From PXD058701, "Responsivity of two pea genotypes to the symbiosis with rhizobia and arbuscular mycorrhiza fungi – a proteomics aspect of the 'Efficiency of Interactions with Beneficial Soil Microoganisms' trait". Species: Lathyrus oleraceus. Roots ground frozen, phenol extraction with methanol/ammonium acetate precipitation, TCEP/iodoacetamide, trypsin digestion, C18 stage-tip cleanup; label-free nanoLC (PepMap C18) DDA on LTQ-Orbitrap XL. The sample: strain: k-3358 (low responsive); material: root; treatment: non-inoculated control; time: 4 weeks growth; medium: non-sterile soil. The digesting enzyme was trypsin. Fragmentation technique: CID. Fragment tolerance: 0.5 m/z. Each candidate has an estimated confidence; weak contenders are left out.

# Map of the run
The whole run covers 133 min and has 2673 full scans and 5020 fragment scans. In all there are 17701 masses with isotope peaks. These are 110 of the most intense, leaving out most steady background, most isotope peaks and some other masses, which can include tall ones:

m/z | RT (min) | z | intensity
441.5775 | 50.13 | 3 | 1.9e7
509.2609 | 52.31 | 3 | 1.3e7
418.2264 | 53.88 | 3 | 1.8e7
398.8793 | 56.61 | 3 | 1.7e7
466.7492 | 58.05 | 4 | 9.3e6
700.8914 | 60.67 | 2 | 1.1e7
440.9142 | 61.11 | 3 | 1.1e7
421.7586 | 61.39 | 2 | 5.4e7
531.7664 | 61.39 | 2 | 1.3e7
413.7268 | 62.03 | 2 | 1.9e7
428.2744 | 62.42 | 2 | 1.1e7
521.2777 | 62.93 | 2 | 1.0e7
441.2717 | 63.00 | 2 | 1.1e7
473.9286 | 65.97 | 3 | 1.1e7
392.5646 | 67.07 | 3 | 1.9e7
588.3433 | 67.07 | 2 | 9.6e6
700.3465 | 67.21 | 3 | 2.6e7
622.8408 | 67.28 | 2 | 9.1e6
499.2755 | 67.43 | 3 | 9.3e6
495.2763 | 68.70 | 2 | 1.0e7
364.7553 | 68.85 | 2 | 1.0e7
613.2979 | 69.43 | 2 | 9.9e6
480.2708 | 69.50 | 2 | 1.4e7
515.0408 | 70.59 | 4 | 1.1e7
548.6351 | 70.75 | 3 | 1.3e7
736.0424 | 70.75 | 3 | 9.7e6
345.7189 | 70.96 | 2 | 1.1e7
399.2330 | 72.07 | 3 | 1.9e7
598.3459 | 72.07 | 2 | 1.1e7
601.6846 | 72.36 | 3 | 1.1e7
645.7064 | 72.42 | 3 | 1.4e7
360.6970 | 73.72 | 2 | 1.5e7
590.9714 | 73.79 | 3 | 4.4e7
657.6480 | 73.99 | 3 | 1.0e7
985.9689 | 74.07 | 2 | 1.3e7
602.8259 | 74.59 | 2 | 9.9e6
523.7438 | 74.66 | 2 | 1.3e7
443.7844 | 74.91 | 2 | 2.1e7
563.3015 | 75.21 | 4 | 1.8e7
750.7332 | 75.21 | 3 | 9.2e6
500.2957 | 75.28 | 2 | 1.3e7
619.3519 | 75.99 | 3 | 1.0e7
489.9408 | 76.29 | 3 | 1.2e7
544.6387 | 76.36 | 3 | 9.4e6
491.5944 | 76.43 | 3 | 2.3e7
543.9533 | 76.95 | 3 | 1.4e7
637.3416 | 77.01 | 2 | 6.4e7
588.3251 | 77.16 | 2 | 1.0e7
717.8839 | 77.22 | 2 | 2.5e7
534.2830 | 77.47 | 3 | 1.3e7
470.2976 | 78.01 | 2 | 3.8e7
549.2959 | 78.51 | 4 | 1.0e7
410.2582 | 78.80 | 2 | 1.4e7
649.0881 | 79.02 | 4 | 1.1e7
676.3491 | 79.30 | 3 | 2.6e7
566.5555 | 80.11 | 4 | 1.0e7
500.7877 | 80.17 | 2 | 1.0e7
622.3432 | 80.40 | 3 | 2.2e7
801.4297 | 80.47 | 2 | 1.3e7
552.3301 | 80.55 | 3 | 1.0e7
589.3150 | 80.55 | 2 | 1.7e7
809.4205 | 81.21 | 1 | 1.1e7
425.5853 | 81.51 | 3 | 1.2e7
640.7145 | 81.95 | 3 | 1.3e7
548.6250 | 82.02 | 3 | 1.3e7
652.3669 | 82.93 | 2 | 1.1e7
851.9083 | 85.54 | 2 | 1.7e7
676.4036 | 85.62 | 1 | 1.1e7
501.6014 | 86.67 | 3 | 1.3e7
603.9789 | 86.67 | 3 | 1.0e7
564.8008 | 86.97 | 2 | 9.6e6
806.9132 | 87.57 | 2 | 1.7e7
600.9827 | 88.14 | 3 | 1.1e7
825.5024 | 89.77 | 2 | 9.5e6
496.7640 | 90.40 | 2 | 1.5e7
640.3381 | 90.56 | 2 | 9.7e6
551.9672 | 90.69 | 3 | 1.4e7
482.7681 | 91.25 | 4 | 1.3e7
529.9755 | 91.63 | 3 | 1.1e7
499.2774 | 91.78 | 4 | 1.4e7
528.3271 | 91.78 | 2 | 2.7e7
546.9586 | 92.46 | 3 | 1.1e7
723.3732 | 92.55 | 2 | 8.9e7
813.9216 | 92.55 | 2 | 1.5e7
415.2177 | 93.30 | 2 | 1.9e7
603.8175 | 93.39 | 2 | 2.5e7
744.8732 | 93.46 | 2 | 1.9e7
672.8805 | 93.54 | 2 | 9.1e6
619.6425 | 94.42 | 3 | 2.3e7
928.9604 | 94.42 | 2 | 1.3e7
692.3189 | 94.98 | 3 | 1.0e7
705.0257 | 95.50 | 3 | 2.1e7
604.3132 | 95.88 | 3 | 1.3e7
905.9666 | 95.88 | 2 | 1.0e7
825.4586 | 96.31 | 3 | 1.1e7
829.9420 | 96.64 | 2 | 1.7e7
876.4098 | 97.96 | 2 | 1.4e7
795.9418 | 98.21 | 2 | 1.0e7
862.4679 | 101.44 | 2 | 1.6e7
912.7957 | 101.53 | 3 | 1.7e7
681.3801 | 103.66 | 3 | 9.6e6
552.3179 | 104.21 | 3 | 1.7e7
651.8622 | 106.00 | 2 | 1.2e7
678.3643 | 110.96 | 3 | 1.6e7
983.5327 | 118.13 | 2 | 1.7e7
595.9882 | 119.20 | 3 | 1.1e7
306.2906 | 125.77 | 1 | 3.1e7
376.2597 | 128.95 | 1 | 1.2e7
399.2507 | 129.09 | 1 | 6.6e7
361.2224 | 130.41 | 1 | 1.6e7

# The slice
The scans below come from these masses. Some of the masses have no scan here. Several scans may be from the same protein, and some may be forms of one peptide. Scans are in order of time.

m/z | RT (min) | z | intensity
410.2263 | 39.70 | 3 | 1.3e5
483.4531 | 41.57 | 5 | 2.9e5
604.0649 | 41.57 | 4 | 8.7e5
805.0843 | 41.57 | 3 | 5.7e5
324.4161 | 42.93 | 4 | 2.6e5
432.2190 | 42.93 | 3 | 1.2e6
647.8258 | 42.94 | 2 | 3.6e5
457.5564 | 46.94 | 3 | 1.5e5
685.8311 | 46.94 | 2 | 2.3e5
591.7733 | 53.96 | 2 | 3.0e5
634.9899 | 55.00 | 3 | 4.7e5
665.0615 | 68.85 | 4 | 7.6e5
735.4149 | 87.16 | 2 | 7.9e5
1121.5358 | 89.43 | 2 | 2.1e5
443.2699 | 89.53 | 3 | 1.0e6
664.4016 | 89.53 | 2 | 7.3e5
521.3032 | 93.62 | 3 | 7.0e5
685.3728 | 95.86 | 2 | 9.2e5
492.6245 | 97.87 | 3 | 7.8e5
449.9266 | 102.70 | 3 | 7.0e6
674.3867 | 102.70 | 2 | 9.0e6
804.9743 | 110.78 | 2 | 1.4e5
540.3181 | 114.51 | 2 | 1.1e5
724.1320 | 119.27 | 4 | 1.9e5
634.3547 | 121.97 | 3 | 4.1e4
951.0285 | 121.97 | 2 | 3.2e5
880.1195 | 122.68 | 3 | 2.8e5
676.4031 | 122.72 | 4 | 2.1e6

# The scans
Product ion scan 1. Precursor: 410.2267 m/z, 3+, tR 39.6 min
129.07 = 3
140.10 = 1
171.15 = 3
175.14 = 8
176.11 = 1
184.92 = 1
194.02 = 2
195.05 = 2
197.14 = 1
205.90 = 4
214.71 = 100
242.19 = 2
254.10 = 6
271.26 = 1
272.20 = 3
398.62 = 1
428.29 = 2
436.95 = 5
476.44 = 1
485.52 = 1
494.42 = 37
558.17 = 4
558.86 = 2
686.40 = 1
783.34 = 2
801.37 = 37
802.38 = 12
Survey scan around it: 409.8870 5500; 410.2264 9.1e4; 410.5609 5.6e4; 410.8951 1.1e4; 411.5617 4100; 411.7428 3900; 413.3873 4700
Assignment: IKDTVEDPRR
How sure: very strong
Source protein: dihydrolipoyllysine-residue succinyltransferase (KIW84_020321, A0A9D4Y522)
Fragment ions: y1 at 175.14, y3^2 at 214.71, y4^2 at 272.20, y7^2 at 436.95, y8^2 at 494.42, y9^2 at 558.17, b6 at 686.40, b7-18 at 783.34, b7 at 801.37, b7 isotope at 802.38

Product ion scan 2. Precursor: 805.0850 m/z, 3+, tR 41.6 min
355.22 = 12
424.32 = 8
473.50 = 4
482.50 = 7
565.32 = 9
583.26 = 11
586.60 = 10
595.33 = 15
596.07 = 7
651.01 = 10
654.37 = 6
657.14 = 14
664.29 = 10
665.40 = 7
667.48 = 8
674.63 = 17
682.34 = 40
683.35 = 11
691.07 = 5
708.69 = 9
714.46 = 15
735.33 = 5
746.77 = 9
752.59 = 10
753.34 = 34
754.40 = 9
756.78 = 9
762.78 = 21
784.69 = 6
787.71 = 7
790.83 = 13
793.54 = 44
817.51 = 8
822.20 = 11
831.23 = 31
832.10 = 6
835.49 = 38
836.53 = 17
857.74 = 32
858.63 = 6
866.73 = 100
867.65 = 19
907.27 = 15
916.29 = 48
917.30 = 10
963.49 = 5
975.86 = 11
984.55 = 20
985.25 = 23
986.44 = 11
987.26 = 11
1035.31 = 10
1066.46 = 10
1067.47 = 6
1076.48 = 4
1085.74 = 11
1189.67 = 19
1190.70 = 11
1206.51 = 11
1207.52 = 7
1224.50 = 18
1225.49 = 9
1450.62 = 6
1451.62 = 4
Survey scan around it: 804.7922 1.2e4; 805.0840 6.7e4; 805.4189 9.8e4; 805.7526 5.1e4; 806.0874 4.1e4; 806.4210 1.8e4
Assignment: SADATHVAPSESAPEKPAPKPTPK
How sure: very strong
Source protein: dihydrolipoyllysine-residue succinyltransferase (KIW84_020321, A0A9D4Y522)
Fragment ions: y4-18 at 424.32, y9^2 at 482.50, b6 at 583.26, y11^2 at 595.33, a7 at 654.37, b7-18 at 664.29, y6 at 667.48, y13^2 at 674.63, b7 at 682.34, b7 isotope at 683.35, b8-18 at 735.33, y22^3 at 752.59, b8 at 753.34, b8 isotope at 754.40, y8-18 at 817.51, y16^2 at 831.23, y8 at 835.49, y8 isotope at 836.53, y17^2 at 866.73, y18^2 at 916.29, y9 at 963.49, y19^2 at 984.55, y20^2 or b21^2 at 1035.31, b11 at 1066.46, b11 isotope at 1067.47, b22-18^2 at 1076.48, b22^2 at 1085.74, y11 at 1189.67, y11 isotope at 1190.70, b13-18 at 1206.51, b13-18 isotope at 1207.52, b13 at 1224.50, b13 isotope at 1225.49, b15 at 1450.62, b15 isotope at 1451.62

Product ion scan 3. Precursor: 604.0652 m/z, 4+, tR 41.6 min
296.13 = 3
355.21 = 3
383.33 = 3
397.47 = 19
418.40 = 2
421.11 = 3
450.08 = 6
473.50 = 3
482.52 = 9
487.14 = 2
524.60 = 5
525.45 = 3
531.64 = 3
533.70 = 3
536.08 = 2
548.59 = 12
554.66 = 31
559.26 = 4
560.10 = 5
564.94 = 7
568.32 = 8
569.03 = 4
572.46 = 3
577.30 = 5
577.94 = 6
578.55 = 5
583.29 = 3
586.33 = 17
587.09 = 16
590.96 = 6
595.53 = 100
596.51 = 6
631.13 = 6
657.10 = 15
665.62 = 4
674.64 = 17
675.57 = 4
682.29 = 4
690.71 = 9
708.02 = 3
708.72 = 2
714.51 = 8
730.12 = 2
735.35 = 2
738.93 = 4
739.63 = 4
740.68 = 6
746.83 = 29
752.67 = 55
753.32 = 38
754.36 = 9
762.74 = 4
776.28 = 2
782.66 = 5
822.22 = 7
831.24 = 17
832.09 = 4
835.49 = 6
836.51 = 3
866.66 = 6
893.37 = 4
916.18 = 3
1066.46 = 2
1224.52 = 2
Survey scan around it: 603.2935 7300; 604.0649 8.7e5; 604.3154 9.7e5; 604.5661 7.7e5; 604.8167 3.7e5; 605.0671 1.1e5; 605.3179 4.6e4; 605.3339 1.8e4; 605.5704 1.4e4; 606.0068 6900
The same neutral mass as scan 2, at another charge and at about the same time. The peaks in common include scan 2's y8, y9^2, y11^2, y13^2, y16^2, y17^2, y18^2 and y22^3.
Assignment: SADATHVAPSESAPEKPAPKPTPK
How sure: very strong
Source protein: dihydrolipoyllysine-residue succinyltransferase (KIW84_020321, A0A9D4Y522)
Fragment ions: y9^2 at 482.52, y16^3 at 554.66, b12-18^2 at 568.32, b6 at 583.29, y11^2 at 595.53, y19^3 at 657.10, y13^2 at 674.64, b7 at 682.29, y20^3 or b21^3 at 690.71, y21^3 at 714.51, b8-18 at 735.35, y14^2 at 738.93, y22^3 at 752.67, b8 at 753.32, b8 isotope at 754.36, y15^2 at 782.66, y16^2 at 831.24, y8 at 835.49, y8 isotope at 836.51, y17^2 at 866.66, y18^2 at 916.18, b11 at 1066.46, b13 at 1224.52

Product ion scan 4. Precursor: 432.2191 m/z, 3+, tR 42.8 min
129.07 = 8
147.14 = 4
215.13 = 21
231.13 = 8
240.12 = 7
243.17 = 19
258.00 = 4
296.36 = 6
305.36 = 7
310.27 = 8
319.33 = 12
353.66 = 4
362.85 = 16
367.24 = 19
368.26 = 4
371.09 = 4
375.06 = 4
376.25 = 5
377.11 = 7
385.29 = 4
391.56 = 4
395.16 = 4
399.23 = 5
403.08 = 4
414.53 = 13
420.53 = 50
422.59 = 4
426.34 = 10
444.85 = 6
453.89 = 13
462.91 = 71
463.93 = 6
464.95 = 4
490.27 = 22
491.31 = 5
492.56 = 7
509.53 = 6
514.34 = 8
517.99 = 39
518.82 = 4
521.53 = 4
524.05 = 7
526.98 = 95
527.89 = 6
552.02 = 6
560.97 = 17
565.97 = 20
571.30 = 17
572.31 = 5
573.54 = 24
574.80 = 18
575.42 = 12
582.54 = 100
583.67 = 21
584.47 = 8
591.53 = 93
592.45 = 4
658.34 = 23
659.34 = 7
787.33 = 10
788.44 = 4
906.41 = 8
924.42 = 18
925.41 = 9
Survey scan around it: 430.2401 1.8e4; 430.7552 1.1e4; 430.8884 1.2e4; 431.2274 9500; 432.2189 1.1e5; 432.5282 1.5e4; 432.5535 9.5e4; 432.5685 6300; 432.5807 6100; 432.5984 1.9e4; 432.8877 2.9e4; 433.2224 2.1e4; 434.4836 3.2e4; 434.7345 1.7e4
Assignment: IEKHESGFGYK
How sure: very strong
Source protein: Kunitz-type trypsin inhibitor-like 2 protein (PIP20-2, O82711) (or a close relative)
Fragment ions: y1-18 at 129.07, y1 at 147.14, a2 at 215.13, b2 at 243.17, b5^2 at 319.33, b6^2 at 362.85, y3 at 367.24, y3 isotope at 368.26, p-18^3 at 426.34, y8-18^2 at 453.89, y8^2 at 462.91, b4-18 at 490.27, y4 at 514.34, y9-18^2 at 517.99, y9^2 at 526.98, b10-18^2 at 565.97, y5 at 571.30, y5 isotope at 572.31, b10^2 at 574.80, y10-18^2 at 582.54, y10^2 at 591.53, y6 at 658.34, y6 isotope at 659.34, y7 at 787.33, y7 isotope at 788.44, y8-18 at 906.41, y8 at 924.42, y8 isotope at 925.41

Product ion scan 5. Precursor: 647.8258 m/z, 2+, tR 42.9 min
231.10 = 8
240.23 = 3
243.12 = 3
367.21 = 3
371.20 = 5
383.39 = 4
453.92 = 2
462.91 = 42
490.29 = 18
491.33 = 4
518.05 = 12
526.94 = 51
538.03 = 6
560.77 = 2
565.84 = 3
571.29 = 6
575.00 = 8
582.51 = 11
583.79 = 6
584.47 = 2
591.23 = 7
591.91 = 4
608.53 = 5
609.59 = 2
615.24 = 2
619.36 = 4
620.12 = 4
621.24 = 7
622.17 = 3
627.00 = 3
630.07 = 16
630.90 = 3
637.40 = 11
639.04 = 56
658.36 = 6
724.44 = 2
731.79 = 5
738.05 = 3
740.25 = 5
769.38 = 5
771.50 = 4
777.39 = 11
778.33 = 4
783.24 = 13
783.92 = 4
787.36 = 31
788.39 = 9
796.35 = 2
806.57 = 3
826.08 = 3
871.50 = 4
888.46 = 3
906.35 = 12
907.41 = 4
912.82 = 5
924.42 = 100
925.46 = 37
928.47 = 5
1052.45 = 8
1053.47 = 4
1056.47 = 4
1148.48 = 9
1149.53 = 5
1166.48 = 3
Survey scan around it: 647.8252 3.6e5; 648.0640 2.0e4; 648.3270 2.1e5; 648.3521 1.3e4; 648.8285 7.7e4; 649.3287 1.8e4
The same neutral mass as scan 4, at another charge and at about the same time. Shared peaks include scan 4's b10^2, y3, y5, y6, y7, y8, y8^2 and y9^2.
Assignment: IEKHESGFGYK
How sure: very strong
Source protein: Kunitz-type trypsin inhibitor-like 2 protein (PIP20-2, O82711) (or a close relative)
Fragment ions: b2 at 243.12, y3 at 367.21, b3 at 371.20, y8^2 at 462.91, b4-18 at 490.29, y9-18^2 at 518.05, y9^2 at 526.94, y5 at 571.29, b10^2 at 575.00, y10-18^2 at 582.51, b5-18 at 619.36, b5 at 637.40, p-18^2 at 639.04, y6 at 658.36, b6 at 724.44, y7-18 at 769.38, y7 at 787.36, y7 isotope at 788.39, y8-18 at 906.35, y8 at 924.42, y8 isotope at 925.46, b8 at 928.47, y9 at 1052.45, y9 isotope at 1053.47, b10 at 1148.48, b10 isotope at 1149.53

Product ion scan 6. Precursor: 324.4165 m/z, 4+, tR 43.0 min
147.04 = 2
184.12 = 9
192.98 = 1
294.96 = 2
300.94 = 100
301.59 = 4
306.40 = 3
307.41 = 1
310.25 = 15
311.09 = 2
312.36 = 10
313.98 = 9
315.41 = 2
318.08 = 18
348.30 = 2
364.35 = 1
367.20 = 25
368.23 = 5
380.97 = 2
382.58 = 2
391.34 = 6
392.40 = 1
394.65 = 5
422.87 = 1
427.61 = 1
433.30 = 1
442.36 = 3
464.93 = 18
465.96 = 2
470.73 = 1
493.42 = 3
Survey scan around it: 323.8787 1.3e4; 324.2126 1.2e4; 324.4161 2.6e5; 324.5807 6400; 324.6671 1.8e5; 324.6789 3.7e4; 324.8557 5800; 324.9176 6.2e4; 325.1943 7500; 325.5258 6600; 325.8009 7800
Assignment: IEKHESGFGYK
How sure: very strong
Source protein: Kunitz-type trypsin inhibitor-like 2 protein (PIP20-2, O82711) (or a close relative)
Fragment ions: y3^2 at 184.12, y2 at 310.25, y3 at 367.20, y3 isotope at 368.23, b7^2 at 391.34, b8^2 at 464.93, b9^2 at 493.42

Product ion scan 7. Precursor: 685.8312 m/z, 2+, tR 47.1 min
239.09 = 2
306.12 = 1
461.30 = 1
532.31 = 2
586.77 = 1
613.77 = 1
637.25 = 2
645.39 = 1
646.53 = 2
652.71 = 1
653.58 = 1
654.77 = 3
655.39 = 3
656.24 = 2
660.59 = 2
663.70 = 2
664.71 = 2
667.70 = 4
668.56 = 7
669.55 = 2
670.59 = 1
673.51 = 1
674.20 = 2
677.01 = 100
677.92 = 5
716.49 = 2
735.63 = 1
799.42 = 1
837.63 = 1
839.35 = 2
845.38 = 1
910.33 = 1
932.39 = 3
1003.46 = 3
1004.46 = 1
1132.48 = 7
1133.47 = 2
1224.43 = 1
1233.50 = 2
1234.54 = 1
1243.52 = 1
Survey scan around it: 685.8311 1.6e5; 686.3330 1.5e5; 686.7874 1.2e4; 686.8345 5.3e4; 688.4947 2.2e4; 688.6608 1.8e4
Assignment: HTEASEALANAEK
How sure: very strong
Source protein: Alpha-1,4 glucan phosphorylase (KIW84_011729, A0A9D5BFS4)
Fragment ions: y5 at 532.31, b6 at 655.39, p-18^2 at 677.01, b8 at 839.35, y9 at 932.39, y10 at 1003.46, y10 isotope at 1004.46, y11 at 1132.48, y11 isotope at 1133.47, y12 at 1233.50, y12 isotope at 1234.54

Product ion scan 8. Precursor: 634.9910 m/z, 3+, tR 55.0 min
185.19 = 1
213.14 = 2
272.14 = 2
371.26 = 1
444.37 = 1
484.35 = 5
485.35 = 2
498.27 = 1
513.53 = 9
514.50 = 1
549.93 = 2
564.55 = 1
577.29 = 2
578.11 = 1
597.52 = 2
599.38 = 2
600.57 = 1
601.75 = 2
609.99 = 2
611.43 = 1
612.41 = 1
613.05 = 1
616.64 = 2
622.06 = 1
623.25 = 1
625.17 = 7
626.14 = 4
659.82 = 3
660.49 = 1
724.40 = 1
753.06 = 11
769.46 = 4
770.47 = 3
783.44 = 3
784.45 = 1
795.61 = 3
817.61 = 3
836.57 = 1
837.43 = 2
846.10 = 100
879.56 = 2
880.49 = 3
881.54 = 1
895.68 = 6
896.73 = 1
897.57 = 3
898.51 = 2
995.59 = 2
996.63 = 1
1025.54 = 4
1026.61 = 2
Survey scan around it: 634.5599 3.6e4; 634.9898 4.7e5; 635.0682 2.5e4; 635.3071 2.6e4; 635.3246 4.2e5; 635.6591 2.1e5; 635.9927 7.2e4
Assignment: IVGEGEGYERPNEGAVVK
How sure: strong
Source protein: peptidylprolyl isomerase (KIW84_046116, A0A9D4XQM5)
Fragment ions: y12^2 at 659.82, y14^2 at 753.06, y15^2 at 817.61, y16^2 at 846.10, y17^2 at 895.68

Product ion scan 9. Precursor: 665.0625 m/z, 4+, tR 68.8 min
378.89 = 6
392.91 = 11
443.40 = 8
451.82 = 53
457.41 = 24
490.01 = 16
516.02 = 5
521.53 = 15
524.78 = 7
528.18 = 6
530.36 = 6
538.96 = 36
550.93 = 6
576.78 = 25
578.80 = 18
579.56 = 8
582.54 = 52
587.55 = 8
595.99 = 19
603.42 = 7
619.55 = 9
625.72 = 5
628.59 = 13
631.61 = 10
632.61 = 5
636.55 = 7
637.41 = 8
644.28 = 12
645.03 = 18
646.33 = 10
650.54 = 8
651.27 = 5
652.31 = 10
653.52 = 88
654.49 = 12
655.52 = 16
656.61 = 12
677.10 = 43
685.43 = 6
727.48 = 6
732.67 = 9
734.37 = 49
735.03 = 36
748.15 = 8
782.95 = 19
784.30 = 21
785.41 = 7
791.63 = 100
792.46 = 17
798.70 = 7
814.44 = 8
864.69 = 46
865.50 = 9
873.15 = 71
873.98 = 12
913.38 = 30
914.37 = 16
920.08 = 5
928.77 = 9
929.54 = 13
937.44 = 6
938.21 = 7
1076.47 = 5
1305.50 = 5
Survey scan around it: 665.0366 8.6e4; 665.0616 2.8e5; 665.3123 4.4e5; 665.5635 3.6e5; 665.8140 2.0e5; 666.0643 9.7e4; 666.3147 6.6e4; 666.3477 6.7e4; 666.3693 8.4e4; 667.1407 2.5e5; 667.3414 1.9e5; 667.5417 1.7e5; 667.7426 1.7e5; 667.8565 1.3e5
Assignment: VVHGDEFEYNDPVDGSISSHQGIR
How sure: strong
Source protein: Phosphoglucomutase, cytoplasmic (PGM1, Q9SM60)
Fragment ions: b7^2 or y7^2 at 392.91, y13^3 at 451.82, b8^2 at 457.41, y14^3 or b5-18 at 490.01, y10^2 at 521.53, y15^3 at 528.18, b9^2 at 538.96, y11^2 at 578.80, y16^3 at 582.54, b10^2 at 595.99, y12^2 at 628.59, b6 at 637.41, b11^2 at 653.52, y13^2 at 677.10, y14^2 at 734.37, y7 or b7 at 784.30, y15^2 at 791.63, y16^2 at 873.15, b8 at 913.38, b8 isotope at 914.37, b9 at 1076.47, b11 at 1305.50

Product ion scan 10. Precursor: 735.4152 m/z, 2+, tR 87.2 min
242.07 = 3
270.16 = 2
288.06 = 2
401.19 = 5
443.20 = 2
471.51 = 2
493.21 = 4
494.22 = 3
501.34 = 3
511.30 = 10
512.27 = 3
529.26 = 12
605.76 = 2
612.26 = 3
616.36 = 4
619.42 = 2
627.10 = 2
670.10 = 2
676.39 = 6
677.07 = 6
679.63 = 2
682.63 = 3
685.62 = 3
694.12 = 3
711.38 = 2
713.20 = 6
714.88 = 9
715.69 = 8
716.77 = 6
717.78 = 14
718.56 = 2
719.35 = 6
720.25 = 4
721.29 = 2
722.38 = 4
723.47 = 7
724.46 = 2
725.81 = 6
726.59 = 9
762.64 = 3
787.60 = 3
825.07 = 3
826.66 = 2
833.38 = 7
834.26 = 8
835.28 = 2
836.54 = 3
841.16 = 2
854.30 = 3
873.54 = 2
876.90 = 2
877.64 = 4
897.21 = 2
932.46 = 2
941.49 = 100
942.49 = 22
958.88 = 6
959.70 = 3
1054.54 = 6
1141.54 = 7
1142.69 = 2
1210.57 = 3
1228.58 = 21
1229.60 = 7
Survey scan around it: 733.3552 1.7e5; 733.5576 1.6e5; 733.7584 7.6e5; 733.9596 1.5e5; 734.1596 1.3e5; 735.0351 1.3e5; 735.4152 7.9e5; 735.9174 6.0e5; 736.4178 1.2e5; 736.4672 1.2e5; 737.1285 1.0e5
Assignment: LQSSLPEVNEIIK
How sure: very strong
Source protein: Phosphoglucomutase, cytoplasmic (PGM1, Q9SM60)
Fragment ions: b2 at 242.07, a5 at 501.34, b5-18 at 511.30, b5 at 529.26, y5 at 616.36, p-18^2 at 726.59, b8-18 at 836.54, b8 at 854.30, y8 at 941.49, y8 isotope at 942.49, y9 at 1054.54, y10 at 1141.54, y10 isotope at 1142.69, b11 at 1210.57, y11 at 1228.58, y11 isotope at 1229.60

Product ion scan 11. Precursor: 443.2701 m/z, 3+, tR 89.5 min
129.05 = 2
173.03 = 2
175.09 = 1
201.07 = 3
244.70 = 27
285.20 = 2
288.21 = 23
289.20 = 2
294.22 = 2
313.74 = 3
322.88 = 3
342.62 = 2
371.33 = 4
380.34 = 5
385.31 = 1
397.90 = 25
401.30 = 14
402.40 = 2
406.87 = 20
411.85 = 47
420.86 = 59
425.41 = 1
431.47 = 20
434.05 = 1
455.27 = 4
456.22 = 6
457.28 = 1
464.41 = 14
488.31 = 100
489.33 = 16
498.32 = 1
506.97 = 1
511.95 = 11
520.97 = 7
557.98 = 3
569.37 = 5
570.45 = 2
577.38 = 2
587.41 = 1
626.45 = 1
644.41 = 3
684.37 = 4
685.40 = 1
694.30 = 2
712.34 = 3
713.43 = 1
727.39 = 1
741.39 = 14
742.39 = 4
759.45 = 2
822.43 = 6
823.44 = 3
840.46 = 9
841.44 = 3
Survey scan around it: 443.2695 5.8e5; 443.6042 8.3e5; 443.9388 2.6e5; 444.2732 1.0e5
Assignment: KVDLLDGVSIIR
How sure: very strong
Source protein: Large ribosomal subunit protein uL6 (RPL9, P30707)
Fragment ions: y3^2 at 201.07, y4^2 at 244.70, y2 at 288.21, y5^2 at 294.22, y6-18^2 at 313.74, y6^2 at 322.88, y7^2 at 380.34, y3 at 401.30, y3 isotope at 402.40, b8-18^2 at 411.85, b8^2 at 420.86, b9-18^2 at 455.27, b4 at 456.22, b4 isotope at 457.28, b9^2 at 464.41, y4 at 488.31, y4 isotope at 489.33, b10-18^2 at 511.95, b10^2 at 520.97, b11^2 at 577.38, y6 at 644.41, b6 at 684.37, b6 isotope at 685.40, b7 at 741.39, y7 at 759.45, b8-18 at 822.43, b8 at 840.46, b8 isotope at 841.44

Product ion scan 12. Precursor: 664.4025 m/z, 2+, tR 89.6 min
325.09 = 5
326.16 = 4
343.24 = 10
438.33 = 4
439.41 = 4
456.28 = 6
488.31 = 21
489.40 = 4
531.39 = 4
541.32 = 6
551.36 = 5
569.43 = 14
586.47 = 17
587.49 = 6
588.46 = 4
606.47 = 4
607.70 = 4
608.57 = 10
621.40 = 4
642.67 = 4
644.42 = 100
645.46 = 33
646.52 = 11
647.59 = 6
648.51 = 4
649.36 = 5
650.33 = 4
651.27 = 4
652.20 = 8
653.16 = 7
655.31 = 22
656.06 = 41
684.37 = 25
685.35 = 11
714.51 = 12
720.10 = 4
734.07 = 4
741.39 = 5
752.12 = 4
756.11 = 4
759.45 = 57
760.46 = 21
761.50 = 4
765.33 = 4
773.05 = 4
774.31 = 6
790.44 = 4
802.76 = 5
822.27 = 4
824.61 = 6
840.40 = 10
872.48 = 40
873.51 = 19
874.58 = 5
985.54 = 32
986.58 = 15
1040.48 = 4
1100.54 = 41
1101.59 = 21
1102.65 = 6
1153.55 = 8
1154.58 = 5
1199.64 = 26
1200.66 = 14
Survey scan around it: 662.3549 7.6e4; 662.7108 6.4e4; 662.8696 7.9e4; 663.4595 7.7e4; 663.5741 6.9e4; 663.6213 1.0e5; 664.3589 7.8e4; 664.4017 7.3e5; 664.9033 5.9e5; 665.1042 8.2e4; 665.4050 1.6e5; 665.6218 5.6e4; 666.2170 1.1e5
Same neutral mass as scan 11, at another charge and at about the same time. Shared peaks include that scan's b4, b6, b8, y4, y6 and y7.
Assignment: KVDLLDGVSIIR
How sure: very strong
Source protein: Large ribosomal subunit protein uL6 (RPL9, P30707)
Fragment ions: b3-18 at 325.09, b3 at 343.24, b4-18 at 438.33, b4 at 456.28, y4 at 488.31, y4 isotope at 489.40, a5 at 541.32, b5-18 at 551.36, b5 at 569.43, y6 at 644.42, y6 isotope at 645.46, p-18^2 at 655.31, b6 at 684.37, b6 isotope at 685.35, y7 at 759.45, y7 isotope at 760.46, b8 at 840.40, y8 at 872.48, y8 isotope at 873.51, y9 at 985.54, y9 isotope at 986.58, b10 at 1040.48, y10 at 1100.54, y10 isotope at 1101.59, b11 at 1153.55, b11 isotope at 1154.58, y11 at 1199.64, y11 isotope at 1200.66

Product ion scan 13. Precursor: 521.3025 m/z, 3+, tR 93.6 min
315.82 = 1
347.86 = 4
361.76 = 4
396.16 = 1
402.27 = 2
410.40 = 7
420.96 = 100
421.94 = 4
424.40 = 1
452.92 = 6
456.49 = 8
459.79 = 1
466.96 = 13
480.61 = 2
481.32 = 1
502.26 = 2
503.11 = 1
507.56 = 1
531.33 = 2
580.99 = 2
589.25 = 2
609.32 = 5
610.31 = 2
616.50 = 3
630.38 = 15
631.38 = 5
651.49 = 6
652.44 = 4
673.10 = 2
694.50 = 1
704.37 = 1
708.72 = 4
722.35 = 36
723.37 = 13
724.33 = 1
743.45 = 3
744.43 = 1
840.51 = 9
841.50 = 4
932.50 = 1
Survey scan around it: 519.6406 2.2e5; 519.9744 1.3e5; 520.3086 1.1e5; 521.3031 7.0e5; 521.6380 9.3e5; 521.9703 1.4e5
Assignment: LSHEALAPLVEAALK
How sure: very strong
Source protein: Phosphoglucomutase, cytoplasmic (PGM1, Q9SM60)
Fragment ions: b7^2 at 361.76, y4 at 402.27, b8^2 at 410.40, y8^2 at 420.96, y9^2 at 456.49, b9^2 at 466.96, y5 at 531.33, b11^2 at 580.99, b12^2 at 616.50, y6 at 630.38, y6 isotope at 631.38, b7 at 722.35, b7 isotope at 723.37, y7 at 743.45, y7 isotope at 744.43, y8 at 840.51, y8 isotope at 841.50, b9 at 932.50

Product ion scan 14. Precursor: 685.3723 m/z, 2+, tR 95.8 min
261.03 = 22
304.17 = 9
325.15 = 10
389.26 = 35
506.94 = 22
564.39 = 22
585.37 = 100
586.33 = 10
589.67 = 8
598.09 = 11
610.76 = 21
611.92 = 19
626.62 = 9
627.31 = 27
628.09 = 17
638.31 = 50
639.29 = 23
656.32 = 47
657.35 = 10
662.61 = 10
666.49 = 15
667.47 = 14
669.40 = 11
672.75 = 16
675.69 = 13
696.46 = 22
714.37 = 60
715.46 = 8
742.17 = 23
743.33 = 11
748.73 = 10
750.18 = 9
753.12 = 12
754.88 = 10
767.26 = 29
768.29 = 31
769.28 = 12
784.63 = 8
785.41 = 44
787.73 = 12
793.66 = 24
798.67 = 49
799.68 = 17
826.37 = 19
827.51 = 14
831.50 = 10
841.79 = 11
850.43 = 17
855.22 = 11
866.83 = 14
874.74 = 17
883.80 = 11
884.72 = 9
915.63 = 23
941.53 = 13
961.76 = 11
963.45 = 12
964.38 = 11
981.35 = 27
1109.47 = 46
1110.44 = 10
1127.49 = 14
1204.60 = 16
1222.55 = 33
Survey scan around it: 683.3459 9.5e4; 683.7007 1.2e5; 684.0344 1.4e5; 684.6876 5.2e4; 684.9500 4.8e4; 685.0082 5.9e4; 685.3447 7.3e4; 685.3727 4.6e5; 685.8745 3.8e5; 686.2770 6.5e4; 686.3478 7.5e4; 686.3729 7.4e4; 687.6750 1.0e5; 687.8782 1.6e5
Assignment: EIWNIEPVKLE
How sure: very strong
Source protein: Alpha-1,4 glucan phosphorylase (KIW84_011729, A0A9D5BFS4)
Fragment ions: y2 at 261.03, y3 at 389.26, y9^2 at 564.39, y5 at 585.37, y5 isotope at 586.33, b5-18 at 638.31, b5 at 656.32, b5 isotope at 657.35, y6 at 714.37, y6 isotope at 715.46, b6-18 at 767.26, b6-17 at 768.29, b6-17 isotope at 769.28, b6 at 785.41, y8 at 941.53, b8-18 at 963.45, b8 at 981.35, b9 at 1109.47, b9 isotope at 1110.44, y9 at 1127.49, b10-18 at 1204.60, b10 at 1222.55

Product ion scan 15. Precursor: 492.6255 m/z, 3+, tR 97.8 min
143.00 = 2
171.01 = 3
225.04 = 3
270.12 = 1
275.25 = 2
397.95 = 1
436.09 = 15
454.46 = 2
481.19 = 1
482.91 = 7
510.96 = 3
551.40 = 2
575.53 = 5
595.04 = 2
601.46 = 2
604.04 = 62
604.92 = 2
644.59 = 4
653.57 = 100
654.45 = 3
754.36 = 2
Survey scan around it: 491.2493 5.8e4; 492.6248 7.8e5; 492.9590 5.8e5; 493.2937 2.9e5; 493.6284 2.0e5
Assignment: GLVGEIISRFEKK
How sure: very strong
Source protein: Nucleoside diphosphate kinase 1 (NDPK1, P47922) (or a close relative)
Fragment ions: b2 at 171.01, b3 at 270.12, y2 at 275.25, y11^3 at 436.09, y8^2 at 510.96, y9^2 at 575.53, y10-18^2 at 595.04, b11^2 at 601.46, y10^2 at 604.04, y11-18^2 at 644.59, y11^2 at 653.57

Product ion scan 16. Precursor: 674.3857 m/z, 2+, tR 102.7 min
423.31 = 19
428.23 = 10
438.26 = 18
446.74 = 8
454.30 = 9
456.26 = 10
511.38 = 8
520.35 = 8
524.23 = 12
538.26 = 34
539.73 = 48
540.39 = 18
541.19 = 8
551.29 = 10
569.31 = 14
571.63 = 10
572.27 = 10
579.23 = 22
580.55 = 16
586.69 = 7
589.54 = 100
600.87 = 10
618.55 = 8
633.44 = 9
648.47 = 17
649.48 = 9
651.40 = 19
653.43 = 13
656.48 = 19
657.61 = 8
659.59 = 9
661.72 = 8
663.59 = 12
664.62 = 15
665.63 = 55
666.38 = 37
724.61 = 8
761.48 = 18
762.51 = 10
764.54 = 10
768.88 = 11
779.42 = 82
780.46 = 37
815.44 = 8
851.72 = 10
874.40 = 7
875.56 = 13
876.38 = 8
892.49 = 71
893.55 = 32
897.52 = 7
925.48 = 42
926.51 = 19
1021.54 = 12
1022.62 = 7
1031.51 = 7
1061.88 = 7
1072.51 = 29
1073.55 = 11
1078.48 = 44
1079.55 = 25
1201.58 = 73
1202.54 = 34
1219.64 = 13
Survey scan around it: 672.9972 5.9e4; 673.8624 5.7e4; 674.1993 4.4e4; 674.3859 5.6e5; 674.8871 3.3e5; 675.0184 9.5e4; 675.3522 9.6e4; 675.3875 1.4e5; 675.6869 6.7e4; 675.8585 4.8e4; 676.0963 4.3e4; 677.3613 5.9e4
Against scan 15, the neutral mass is about 128.10 Da lighter. Shifted by that mass, divided by the ion's charge: scan 15's y8^2 to 446.74 (y7^2 here), y9^2 to 511.38 (y8^2 here), y10^2 to 539.73 (y9^2 here), y11^2 to 589.54 (y10^2 here).
Assignment: GLVGEIISRFEK
How sure: very strong
Source protein: Nucleoside diphosphate kinase 1 (NDPK1, P47922) (or a close relative)
Fragment ions: y3 at 423.31, a5 at 428.23, b5-18 at 438.26, y7^2 at 446.74, b5 at 456.26, y8^2 at 511.38, y9^2 at 539.73, b6-18 at 551.29, b6 at 569.31, y4 at 579.23, y10^2 at 589.54, p-18^2 at 665.63, y5 at 666.38, y6 at 779.42, y6 isotope at 780.46, y7-18 at 874.40, y7 at 892.49, y7 isotope at 893.55, a9 at 897.52, b9 at 925.48, b9 isotope at 926.51, y8 at 1021.54, y8 isotope at 1022.62, b10 at 1072.51, b10 isotope at 1073.55, y9 at 1078.48, y9 isotope at 1079.55, b11 at 1201.58, b11 isotope at 1202.54

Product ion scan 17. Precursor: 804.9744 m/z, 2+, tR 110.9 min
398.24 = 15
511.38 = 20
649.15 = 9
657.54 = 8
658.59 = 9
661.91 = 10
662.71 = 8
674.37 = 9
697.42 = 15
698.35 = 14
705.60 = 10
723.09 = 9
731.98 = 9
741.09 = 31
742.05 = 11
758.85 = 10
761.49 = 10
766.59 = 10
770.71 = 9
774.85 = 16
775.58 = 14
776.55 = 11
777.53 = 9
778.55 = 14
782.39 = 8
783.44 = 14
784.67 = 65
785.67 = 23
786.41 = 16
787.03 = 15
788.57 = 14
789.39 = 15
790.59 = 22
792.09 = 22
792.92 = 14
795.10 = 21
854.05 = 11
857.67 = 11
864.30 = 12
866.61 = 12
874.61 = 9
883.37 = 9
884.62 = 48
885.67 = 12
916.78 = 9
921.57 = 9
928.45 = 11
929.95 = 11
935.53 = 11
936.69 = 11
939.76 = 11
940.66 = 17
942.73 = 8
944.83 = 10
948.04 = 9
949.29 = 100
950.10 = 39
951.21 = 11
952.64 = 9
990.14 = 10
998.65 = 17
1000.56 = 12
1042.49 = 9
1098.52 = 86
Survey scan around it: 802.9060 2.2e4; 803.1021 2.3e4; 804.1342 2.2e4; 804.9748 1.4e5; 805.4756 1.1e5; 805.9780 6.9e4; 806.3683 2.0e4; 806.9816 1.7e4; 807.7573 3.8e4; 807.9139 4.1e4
Assignment: AINVIPLLTPAVMEK
How sure: strong
Source protein: Probable voltage-gated potassium channel subunit beta (KIW84_061311, A0A9D4W4P0)
Fragment ions: b4 at 398.24, b5 at 511.38, y6 at 674.37, y7 at 775.58, b9 at 935.53, y10 at 1098.52

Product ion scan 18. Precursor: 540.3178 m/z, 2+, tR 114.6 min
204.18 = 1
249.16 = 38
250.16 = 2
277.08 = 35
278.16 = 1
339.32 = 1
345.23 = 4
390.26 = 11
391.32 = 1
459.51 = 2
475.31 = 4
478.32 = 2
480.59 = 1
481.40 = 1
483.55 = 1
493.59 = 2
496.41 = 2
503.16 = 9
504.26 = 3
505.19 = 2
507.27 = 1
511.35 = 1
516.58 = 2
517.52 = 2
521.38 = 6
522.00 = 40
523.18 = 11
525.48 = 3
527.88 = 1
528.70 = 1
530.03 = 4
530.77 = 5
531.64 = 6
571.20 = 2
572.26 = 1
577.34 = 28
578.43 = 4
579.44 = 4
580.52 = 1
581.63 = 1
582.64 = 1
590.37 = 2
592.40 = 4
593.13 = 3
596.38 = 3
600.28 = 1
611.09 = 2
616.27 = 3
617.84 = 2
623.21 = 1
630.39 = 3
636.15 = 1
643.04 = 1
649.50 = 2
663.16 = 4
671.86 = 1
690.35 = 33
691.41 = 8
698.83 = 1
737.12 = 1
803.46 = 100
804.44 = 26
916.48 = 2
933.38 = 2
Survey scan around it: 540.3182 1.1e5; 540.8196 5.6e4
Assignment: YLILPWFK
How sure: very strong
Source protein: tyrosine--tRNA ligase (KIW84_062807, A0A9D4W5Z1)
Fragment ions: a2 at 249.16, b2 at 277.08, b3 at 390.26, b3 isotope at 391.32, a4 at 475.31, b4 at 503.16, b4 isotope at 504.26, y4 at 577.34, y4 isotope at 578.43, y5 at 690.35, y5 isotope at 691.41, y6 at 803.46, y6 isotope at 804.44

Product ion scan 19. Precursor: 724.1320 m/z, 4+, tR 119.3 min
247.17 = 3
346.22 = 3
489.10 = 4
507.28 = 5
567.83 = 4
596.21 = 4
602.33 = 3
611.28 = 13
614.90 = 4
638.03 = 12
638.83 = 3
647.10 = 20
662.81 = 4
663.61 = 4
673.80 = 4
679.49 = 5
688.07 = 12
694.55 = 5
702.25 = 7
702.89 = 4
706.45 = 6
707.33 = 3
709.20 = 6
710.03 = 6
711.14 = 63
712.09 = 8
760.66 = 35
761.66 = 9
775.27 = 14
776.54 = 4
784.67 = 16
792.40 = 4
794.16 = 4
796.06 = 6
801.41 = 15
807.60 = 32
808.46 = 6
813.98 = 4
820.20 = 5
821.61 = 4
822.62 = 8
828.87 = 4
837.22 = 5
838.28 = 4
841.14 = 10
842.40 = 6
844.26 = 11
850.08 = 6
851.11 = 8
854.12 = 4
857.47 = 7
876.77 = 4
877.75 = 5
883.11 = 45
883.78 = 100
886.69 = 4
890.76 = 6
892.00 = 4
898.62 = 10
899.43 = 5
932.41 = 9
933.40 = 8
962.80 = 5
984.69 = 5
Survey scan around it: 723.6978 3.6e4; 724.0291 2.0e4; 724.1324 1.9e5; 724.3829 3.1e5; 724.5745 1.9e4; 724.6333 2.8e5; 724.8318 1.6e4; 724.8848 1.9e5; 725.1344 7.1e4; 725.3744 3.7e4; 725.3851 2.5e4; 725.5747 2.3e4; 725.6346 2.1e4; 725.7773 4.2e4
Assignment: VFVQPHYLENFVQASFNALTEGKVR
How sure: very strong
Source protein: Phosphoglucomutase, cytoplasmic (PGM1, Q9SM60)
Fragment ions: b2 at 247.17, b3 at 346.22, y11^2 at 611.28, y12-18^2 at 638.03, y12^2 at 647.10, b11^2 at 688.07, y13^2 at 711.14, y14^2 at 760.66, y20^3 at 775.27, b13^2 at 801.41, y21^3 at 807.60, y22-18^3 at 844.26, y23^3 at 883.11, y24^3 at 932.41

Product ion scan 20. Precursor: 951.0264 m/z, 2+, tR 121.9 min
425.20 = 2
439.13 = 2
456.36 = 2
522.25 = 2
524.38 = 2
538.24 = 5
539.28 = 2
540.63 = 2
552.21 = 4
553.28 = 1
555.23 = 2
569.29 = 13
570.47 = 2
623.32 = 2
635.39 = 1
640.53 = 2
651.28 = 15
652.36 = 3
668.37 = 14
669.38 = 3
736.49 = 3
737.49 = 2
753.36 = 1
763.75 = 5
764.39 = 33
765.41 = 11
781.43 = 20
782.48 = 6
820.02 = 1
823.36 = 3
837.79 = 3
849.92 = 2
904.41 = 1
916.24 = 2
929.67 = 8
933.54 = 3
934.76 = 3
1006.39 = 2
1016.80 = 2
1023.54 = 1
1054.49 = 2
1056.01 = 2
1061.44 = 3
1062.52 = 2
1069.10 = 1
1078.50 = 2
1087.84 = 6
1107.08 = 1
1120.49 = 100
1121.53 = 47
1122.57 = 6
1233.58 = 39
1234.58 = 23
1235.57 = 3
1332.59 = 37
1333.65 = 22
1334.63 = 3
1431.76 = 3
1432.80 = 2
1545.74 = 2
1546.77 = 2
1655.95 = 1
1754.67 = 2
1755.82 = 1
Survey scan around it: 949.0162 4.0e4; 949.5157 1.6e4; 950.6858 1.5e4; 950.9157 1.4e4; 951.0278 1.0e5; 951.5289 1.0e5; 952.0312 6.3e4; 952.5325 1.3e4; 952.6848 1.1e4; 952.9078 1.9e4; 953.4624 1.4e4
Assignment: ILENVVLPAEFADMLVK
How sure: very strong
Source protein: Alpha-1,4 glucan phosphorylase (KIW84_011729, A0A9D5BFS4)
Fragment ions: b5-17 at 552.21, b5-17 isotope at 553.28, b5 at 569.29, b5 isotope at 570.47, b6-17 at 651.28, b6-17 isotope at 652.36, b6 at 668.37, b6 isotope at 669.38, b7-17 at 764.39, b7-17 isotope at 765.41, b7 at 781.43, b7 isotope at 782.48, y7 at 823.36, y15^2 at 837.79, b10-17 at 1061.44, b10-17 isotope at 1062.52, b10 at 1078.50, y10 at 1120.49, y10 isotope at 1121.53, y11 at 1233.58, y11 isotope at 1234.58, y12 at 1332.59, y12 isotope at 1333.65, y13 at 1431.76, y13 isotope at 1432.80

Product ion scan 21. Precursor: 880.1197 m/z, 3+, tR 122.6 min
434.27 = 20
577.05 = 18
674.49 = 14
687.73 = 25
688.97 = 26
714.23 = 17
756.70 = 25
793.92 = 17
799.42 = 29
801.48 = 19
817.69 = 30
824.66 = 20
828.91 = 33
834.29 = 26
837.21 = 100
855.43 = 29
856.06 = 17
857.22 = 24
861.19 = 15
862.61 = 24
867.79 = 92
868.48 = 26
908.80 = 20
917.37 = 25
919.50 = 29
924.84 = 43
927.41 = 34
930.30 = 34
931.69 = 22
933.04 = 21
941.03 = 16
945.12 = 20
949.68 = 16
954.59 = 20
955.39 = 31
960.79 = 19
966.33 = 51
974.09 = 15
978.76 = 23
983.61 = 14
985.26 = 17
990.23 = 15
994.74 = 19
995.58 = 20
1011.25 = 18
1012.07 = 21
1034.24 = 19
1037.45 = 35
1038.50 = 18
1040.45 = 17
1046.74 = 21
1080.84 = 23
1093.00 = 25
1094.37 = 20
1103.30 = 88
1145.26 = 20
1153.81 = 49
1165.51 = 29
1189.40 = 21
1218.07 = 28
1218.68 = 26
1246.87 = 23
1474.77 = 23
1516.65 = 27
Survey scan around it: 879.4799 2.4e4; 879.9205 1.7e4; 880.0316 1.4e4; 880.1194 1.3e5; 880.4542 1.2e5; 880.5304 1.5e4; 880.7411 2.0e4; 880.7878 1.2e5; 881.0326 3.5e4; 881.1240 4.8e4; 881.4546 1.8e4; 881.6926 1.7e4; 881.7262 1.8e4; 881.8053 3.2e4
Assignment: VFVQPHYLENFVQASFNALTEGK
How sure: very strong
Source protein: Phosphoglucomutase, cytoplasmic (PGM1, Q9SM60)
Fragment ions: y4 at 434.27, b11^2 at 687.73, y7-18 at 714.23, b13^2 at 801.48, b14^2 at 837.21, b16-18^2 at 945.12, y9 or y17^2 at 966.33, b17^2 at 1011.25, y10 at 1037.45, y10 isotope at 1038.50, b18^2 at 1046.74, b19^2 at 1103.30, b20^2 at 1153.81, y11 at 1165.51, b21^2 at 1218.07, b22^2 at 1246.87

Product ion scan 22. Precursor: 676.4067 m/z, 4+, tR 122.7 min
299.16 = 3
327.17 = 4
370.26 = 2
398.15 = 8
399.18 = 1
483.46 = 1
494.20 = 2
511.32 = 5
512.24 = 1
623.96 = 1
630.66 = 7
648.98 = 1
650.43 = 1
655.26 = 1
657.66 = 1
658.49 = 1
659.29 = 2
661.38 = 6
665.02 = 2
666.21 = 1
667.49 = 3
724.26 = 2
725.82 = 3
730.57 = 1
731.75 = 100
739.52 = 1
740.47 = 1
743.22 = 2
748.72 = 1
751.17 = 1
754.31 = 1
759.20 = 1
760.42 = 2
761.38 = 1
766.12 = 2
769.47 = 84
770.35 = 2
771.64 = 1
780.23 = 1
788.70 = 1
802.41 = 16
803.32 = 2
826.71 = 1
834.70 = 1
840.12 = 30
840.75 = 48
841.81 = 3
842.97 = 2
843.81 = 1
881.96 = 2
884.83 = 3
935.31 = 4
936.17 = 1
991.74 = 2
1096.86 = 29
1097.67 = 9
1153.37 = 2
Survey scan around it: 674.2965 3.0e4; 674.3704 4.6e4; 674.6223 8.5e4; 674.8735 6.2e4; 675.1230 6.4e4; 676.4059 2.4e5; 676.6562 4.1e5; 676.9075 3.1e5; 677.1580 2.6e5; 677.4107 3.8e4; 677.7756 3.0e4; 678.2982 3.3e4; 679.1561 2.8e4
Assignment: AINVIPLLTPAVMEKIEAVVQTKPK
How sure: strong
Source protein: Probable voltage-gated potassium channel subunit beta (KIW84_061311, A0A9D4W4P0)
Fragment ions: b3 at 299.16, b4 at 398.15, b4 isotope at 399.18, b5-17 at 494.20, b5 at 511.32, b5 isotope at 512.24, y18^3 at 661.38, b13^2 at 667.49, b14^2 or y20^3 at 731.75, y21^3 at 769.47, y22^3 at 802.41, y23^3 at 840.12, y16^2 at 884.83, y18^2 at 991.74, y20^2 at 1096.86

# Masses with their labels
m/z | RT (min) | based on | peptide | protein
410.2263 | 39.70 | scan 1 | IKDTVEDPRR | dihydrolipoyllysine-residue succinyltransferase (A0A9D4Y522)
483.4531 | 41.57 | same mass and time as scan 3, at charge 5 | SADATHVAPSESAPEKPAPKPTPK | dihydrolipoyllysine-residue succinyltransferase (A0A9D4Y522)
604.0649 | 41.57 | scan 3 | SADATHVAPSESAPEKPAPKPTPK | dihydrolipoyllysine-residue succinyltransferase (A0A9D4Y522)
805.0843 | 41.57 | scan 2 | SADATHVAPSESAPEKPAPKPTPK | dihydrolipoyllysine-residue succinyltransferase (A0A9D4Y522)
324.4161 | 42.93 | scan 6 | IEKHESGFGYK | PIP20-2 (or a close relative)
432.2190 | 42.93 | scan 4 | IEKHESGFGYK | PIP20-2 (or a close relative)
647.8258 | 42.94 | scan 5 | IEKHESGFGYK | PIP20-2 (or a close relative)
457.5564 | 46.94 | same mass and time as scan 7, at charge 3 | HTEASEALANAEK | Alpha-1,4 glucan phosphorylase (A0A9D5BFS4)
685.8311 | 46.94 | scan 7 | HTEASEALANAEK | Alpha-1,4 glucan phosphorylase (A0A9D5BFS4)
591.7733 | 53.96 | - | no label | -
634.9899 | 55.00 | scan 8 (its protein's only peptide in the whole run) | IVGEGEGYERPNEGAVVK | peptidylprolyl isomerase (A0A9D4XQM5) (rests on one peptide)
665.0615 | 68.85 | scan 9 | VVHGDEFEYNDPVDGSISSHQGIR | PGM1
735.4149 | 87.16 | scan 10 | LQSSLPEVNEIIK | PGM1
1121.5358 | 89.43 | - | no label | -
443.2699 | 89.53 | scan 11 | KVDLLDGVSIIR | RPL9
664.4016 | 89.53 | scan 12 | KVDLLDGVSIIR | RPL9
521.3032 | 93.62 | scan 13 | LSHEALAPLVEAALK | PGM1
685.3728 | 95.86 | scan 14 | EIWNIEPVKLE | Alpha-1,4 glucan phosphorylase (A0A9D5BFS4)
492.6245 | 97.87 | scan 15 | GLVGEIISRFEKK | NDPK1 (or a close relative)
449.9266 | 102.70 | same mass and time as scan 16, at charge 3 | GLVGEIISRFEK | NDPK1 (or a close relative)
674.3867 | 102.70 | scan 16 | GLVGEIISRFEK | NDPK1 (or a close relative)
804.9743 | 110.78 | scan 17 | AINVIPLLTPAVMEK | Probable voltage-gated potassium channel subunit beta (A0A9D4W4P0)
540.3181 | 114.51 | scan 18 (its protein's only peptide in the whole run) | YLILPWFK | tyrosine--tRNA ligase (A0A9D4W5Z1) (rests on one peptide)
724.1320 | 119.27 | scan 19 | VFVQPHYLENFVQASFNALTEGKVR | PGM1
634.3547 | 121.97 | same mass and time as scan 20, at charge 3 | ILENVVLPAEFADMLVK | Alpha-1,4 glucan phosphorylase (A0A9D5BFS4)
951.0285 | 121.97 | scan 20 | ILENVVLPAEFADMLVK | Alpha-1,4 glucan phosphorylase (A0A9D5BFS4)
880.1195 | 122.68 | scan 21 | VFVQPHYLENFVQASFNALTEGK | PGM1
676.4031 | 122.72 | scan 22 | AINVIPLLTPAVMEKIEAVVQTKPK | Probable voltage-gated potassium channel subunit beta (A0A9D4W4P0)

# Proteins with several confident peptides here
- Scans 1, 2 and 3: 2 peptides of dihydrolipoyllysine-residue succinyltransferase (KIW84_020321, A0A9D4Y522). These scans cover residues 166-189 and 444-453 of its 458 residues.
- Scans 7, 14 and 20: 3 peptides of Alpha-1,4 glucan phosphorylase (KIW84_011729, A0A9D5BFS4). These scans cover residues 334-346, 502-518 and 985-995 of its 995 residues.
- Scans 9, 10, 13, 19 and 21: 5 peptides of Phosphoglucomutase, cytoplasmic (PGM1, Q9SM60). These scans cover residues 30-54, 467-479, 488-511 and 551-565 of its 582 residues.
- Scans 15 and 16: 2 peptides of Nucleoside diphosphate kinase 1 (NDPK1, P47922). These scans cover residues 17-29 of its 149 residues. Each could also come from a close relative.
- Scans 17 and 22: 2 peptides of Probable voltage-gated potassium channel subunit beta (KIW84_061311, A0A9D4W4P0). These scans cover residues 298-322 of its 328 residues.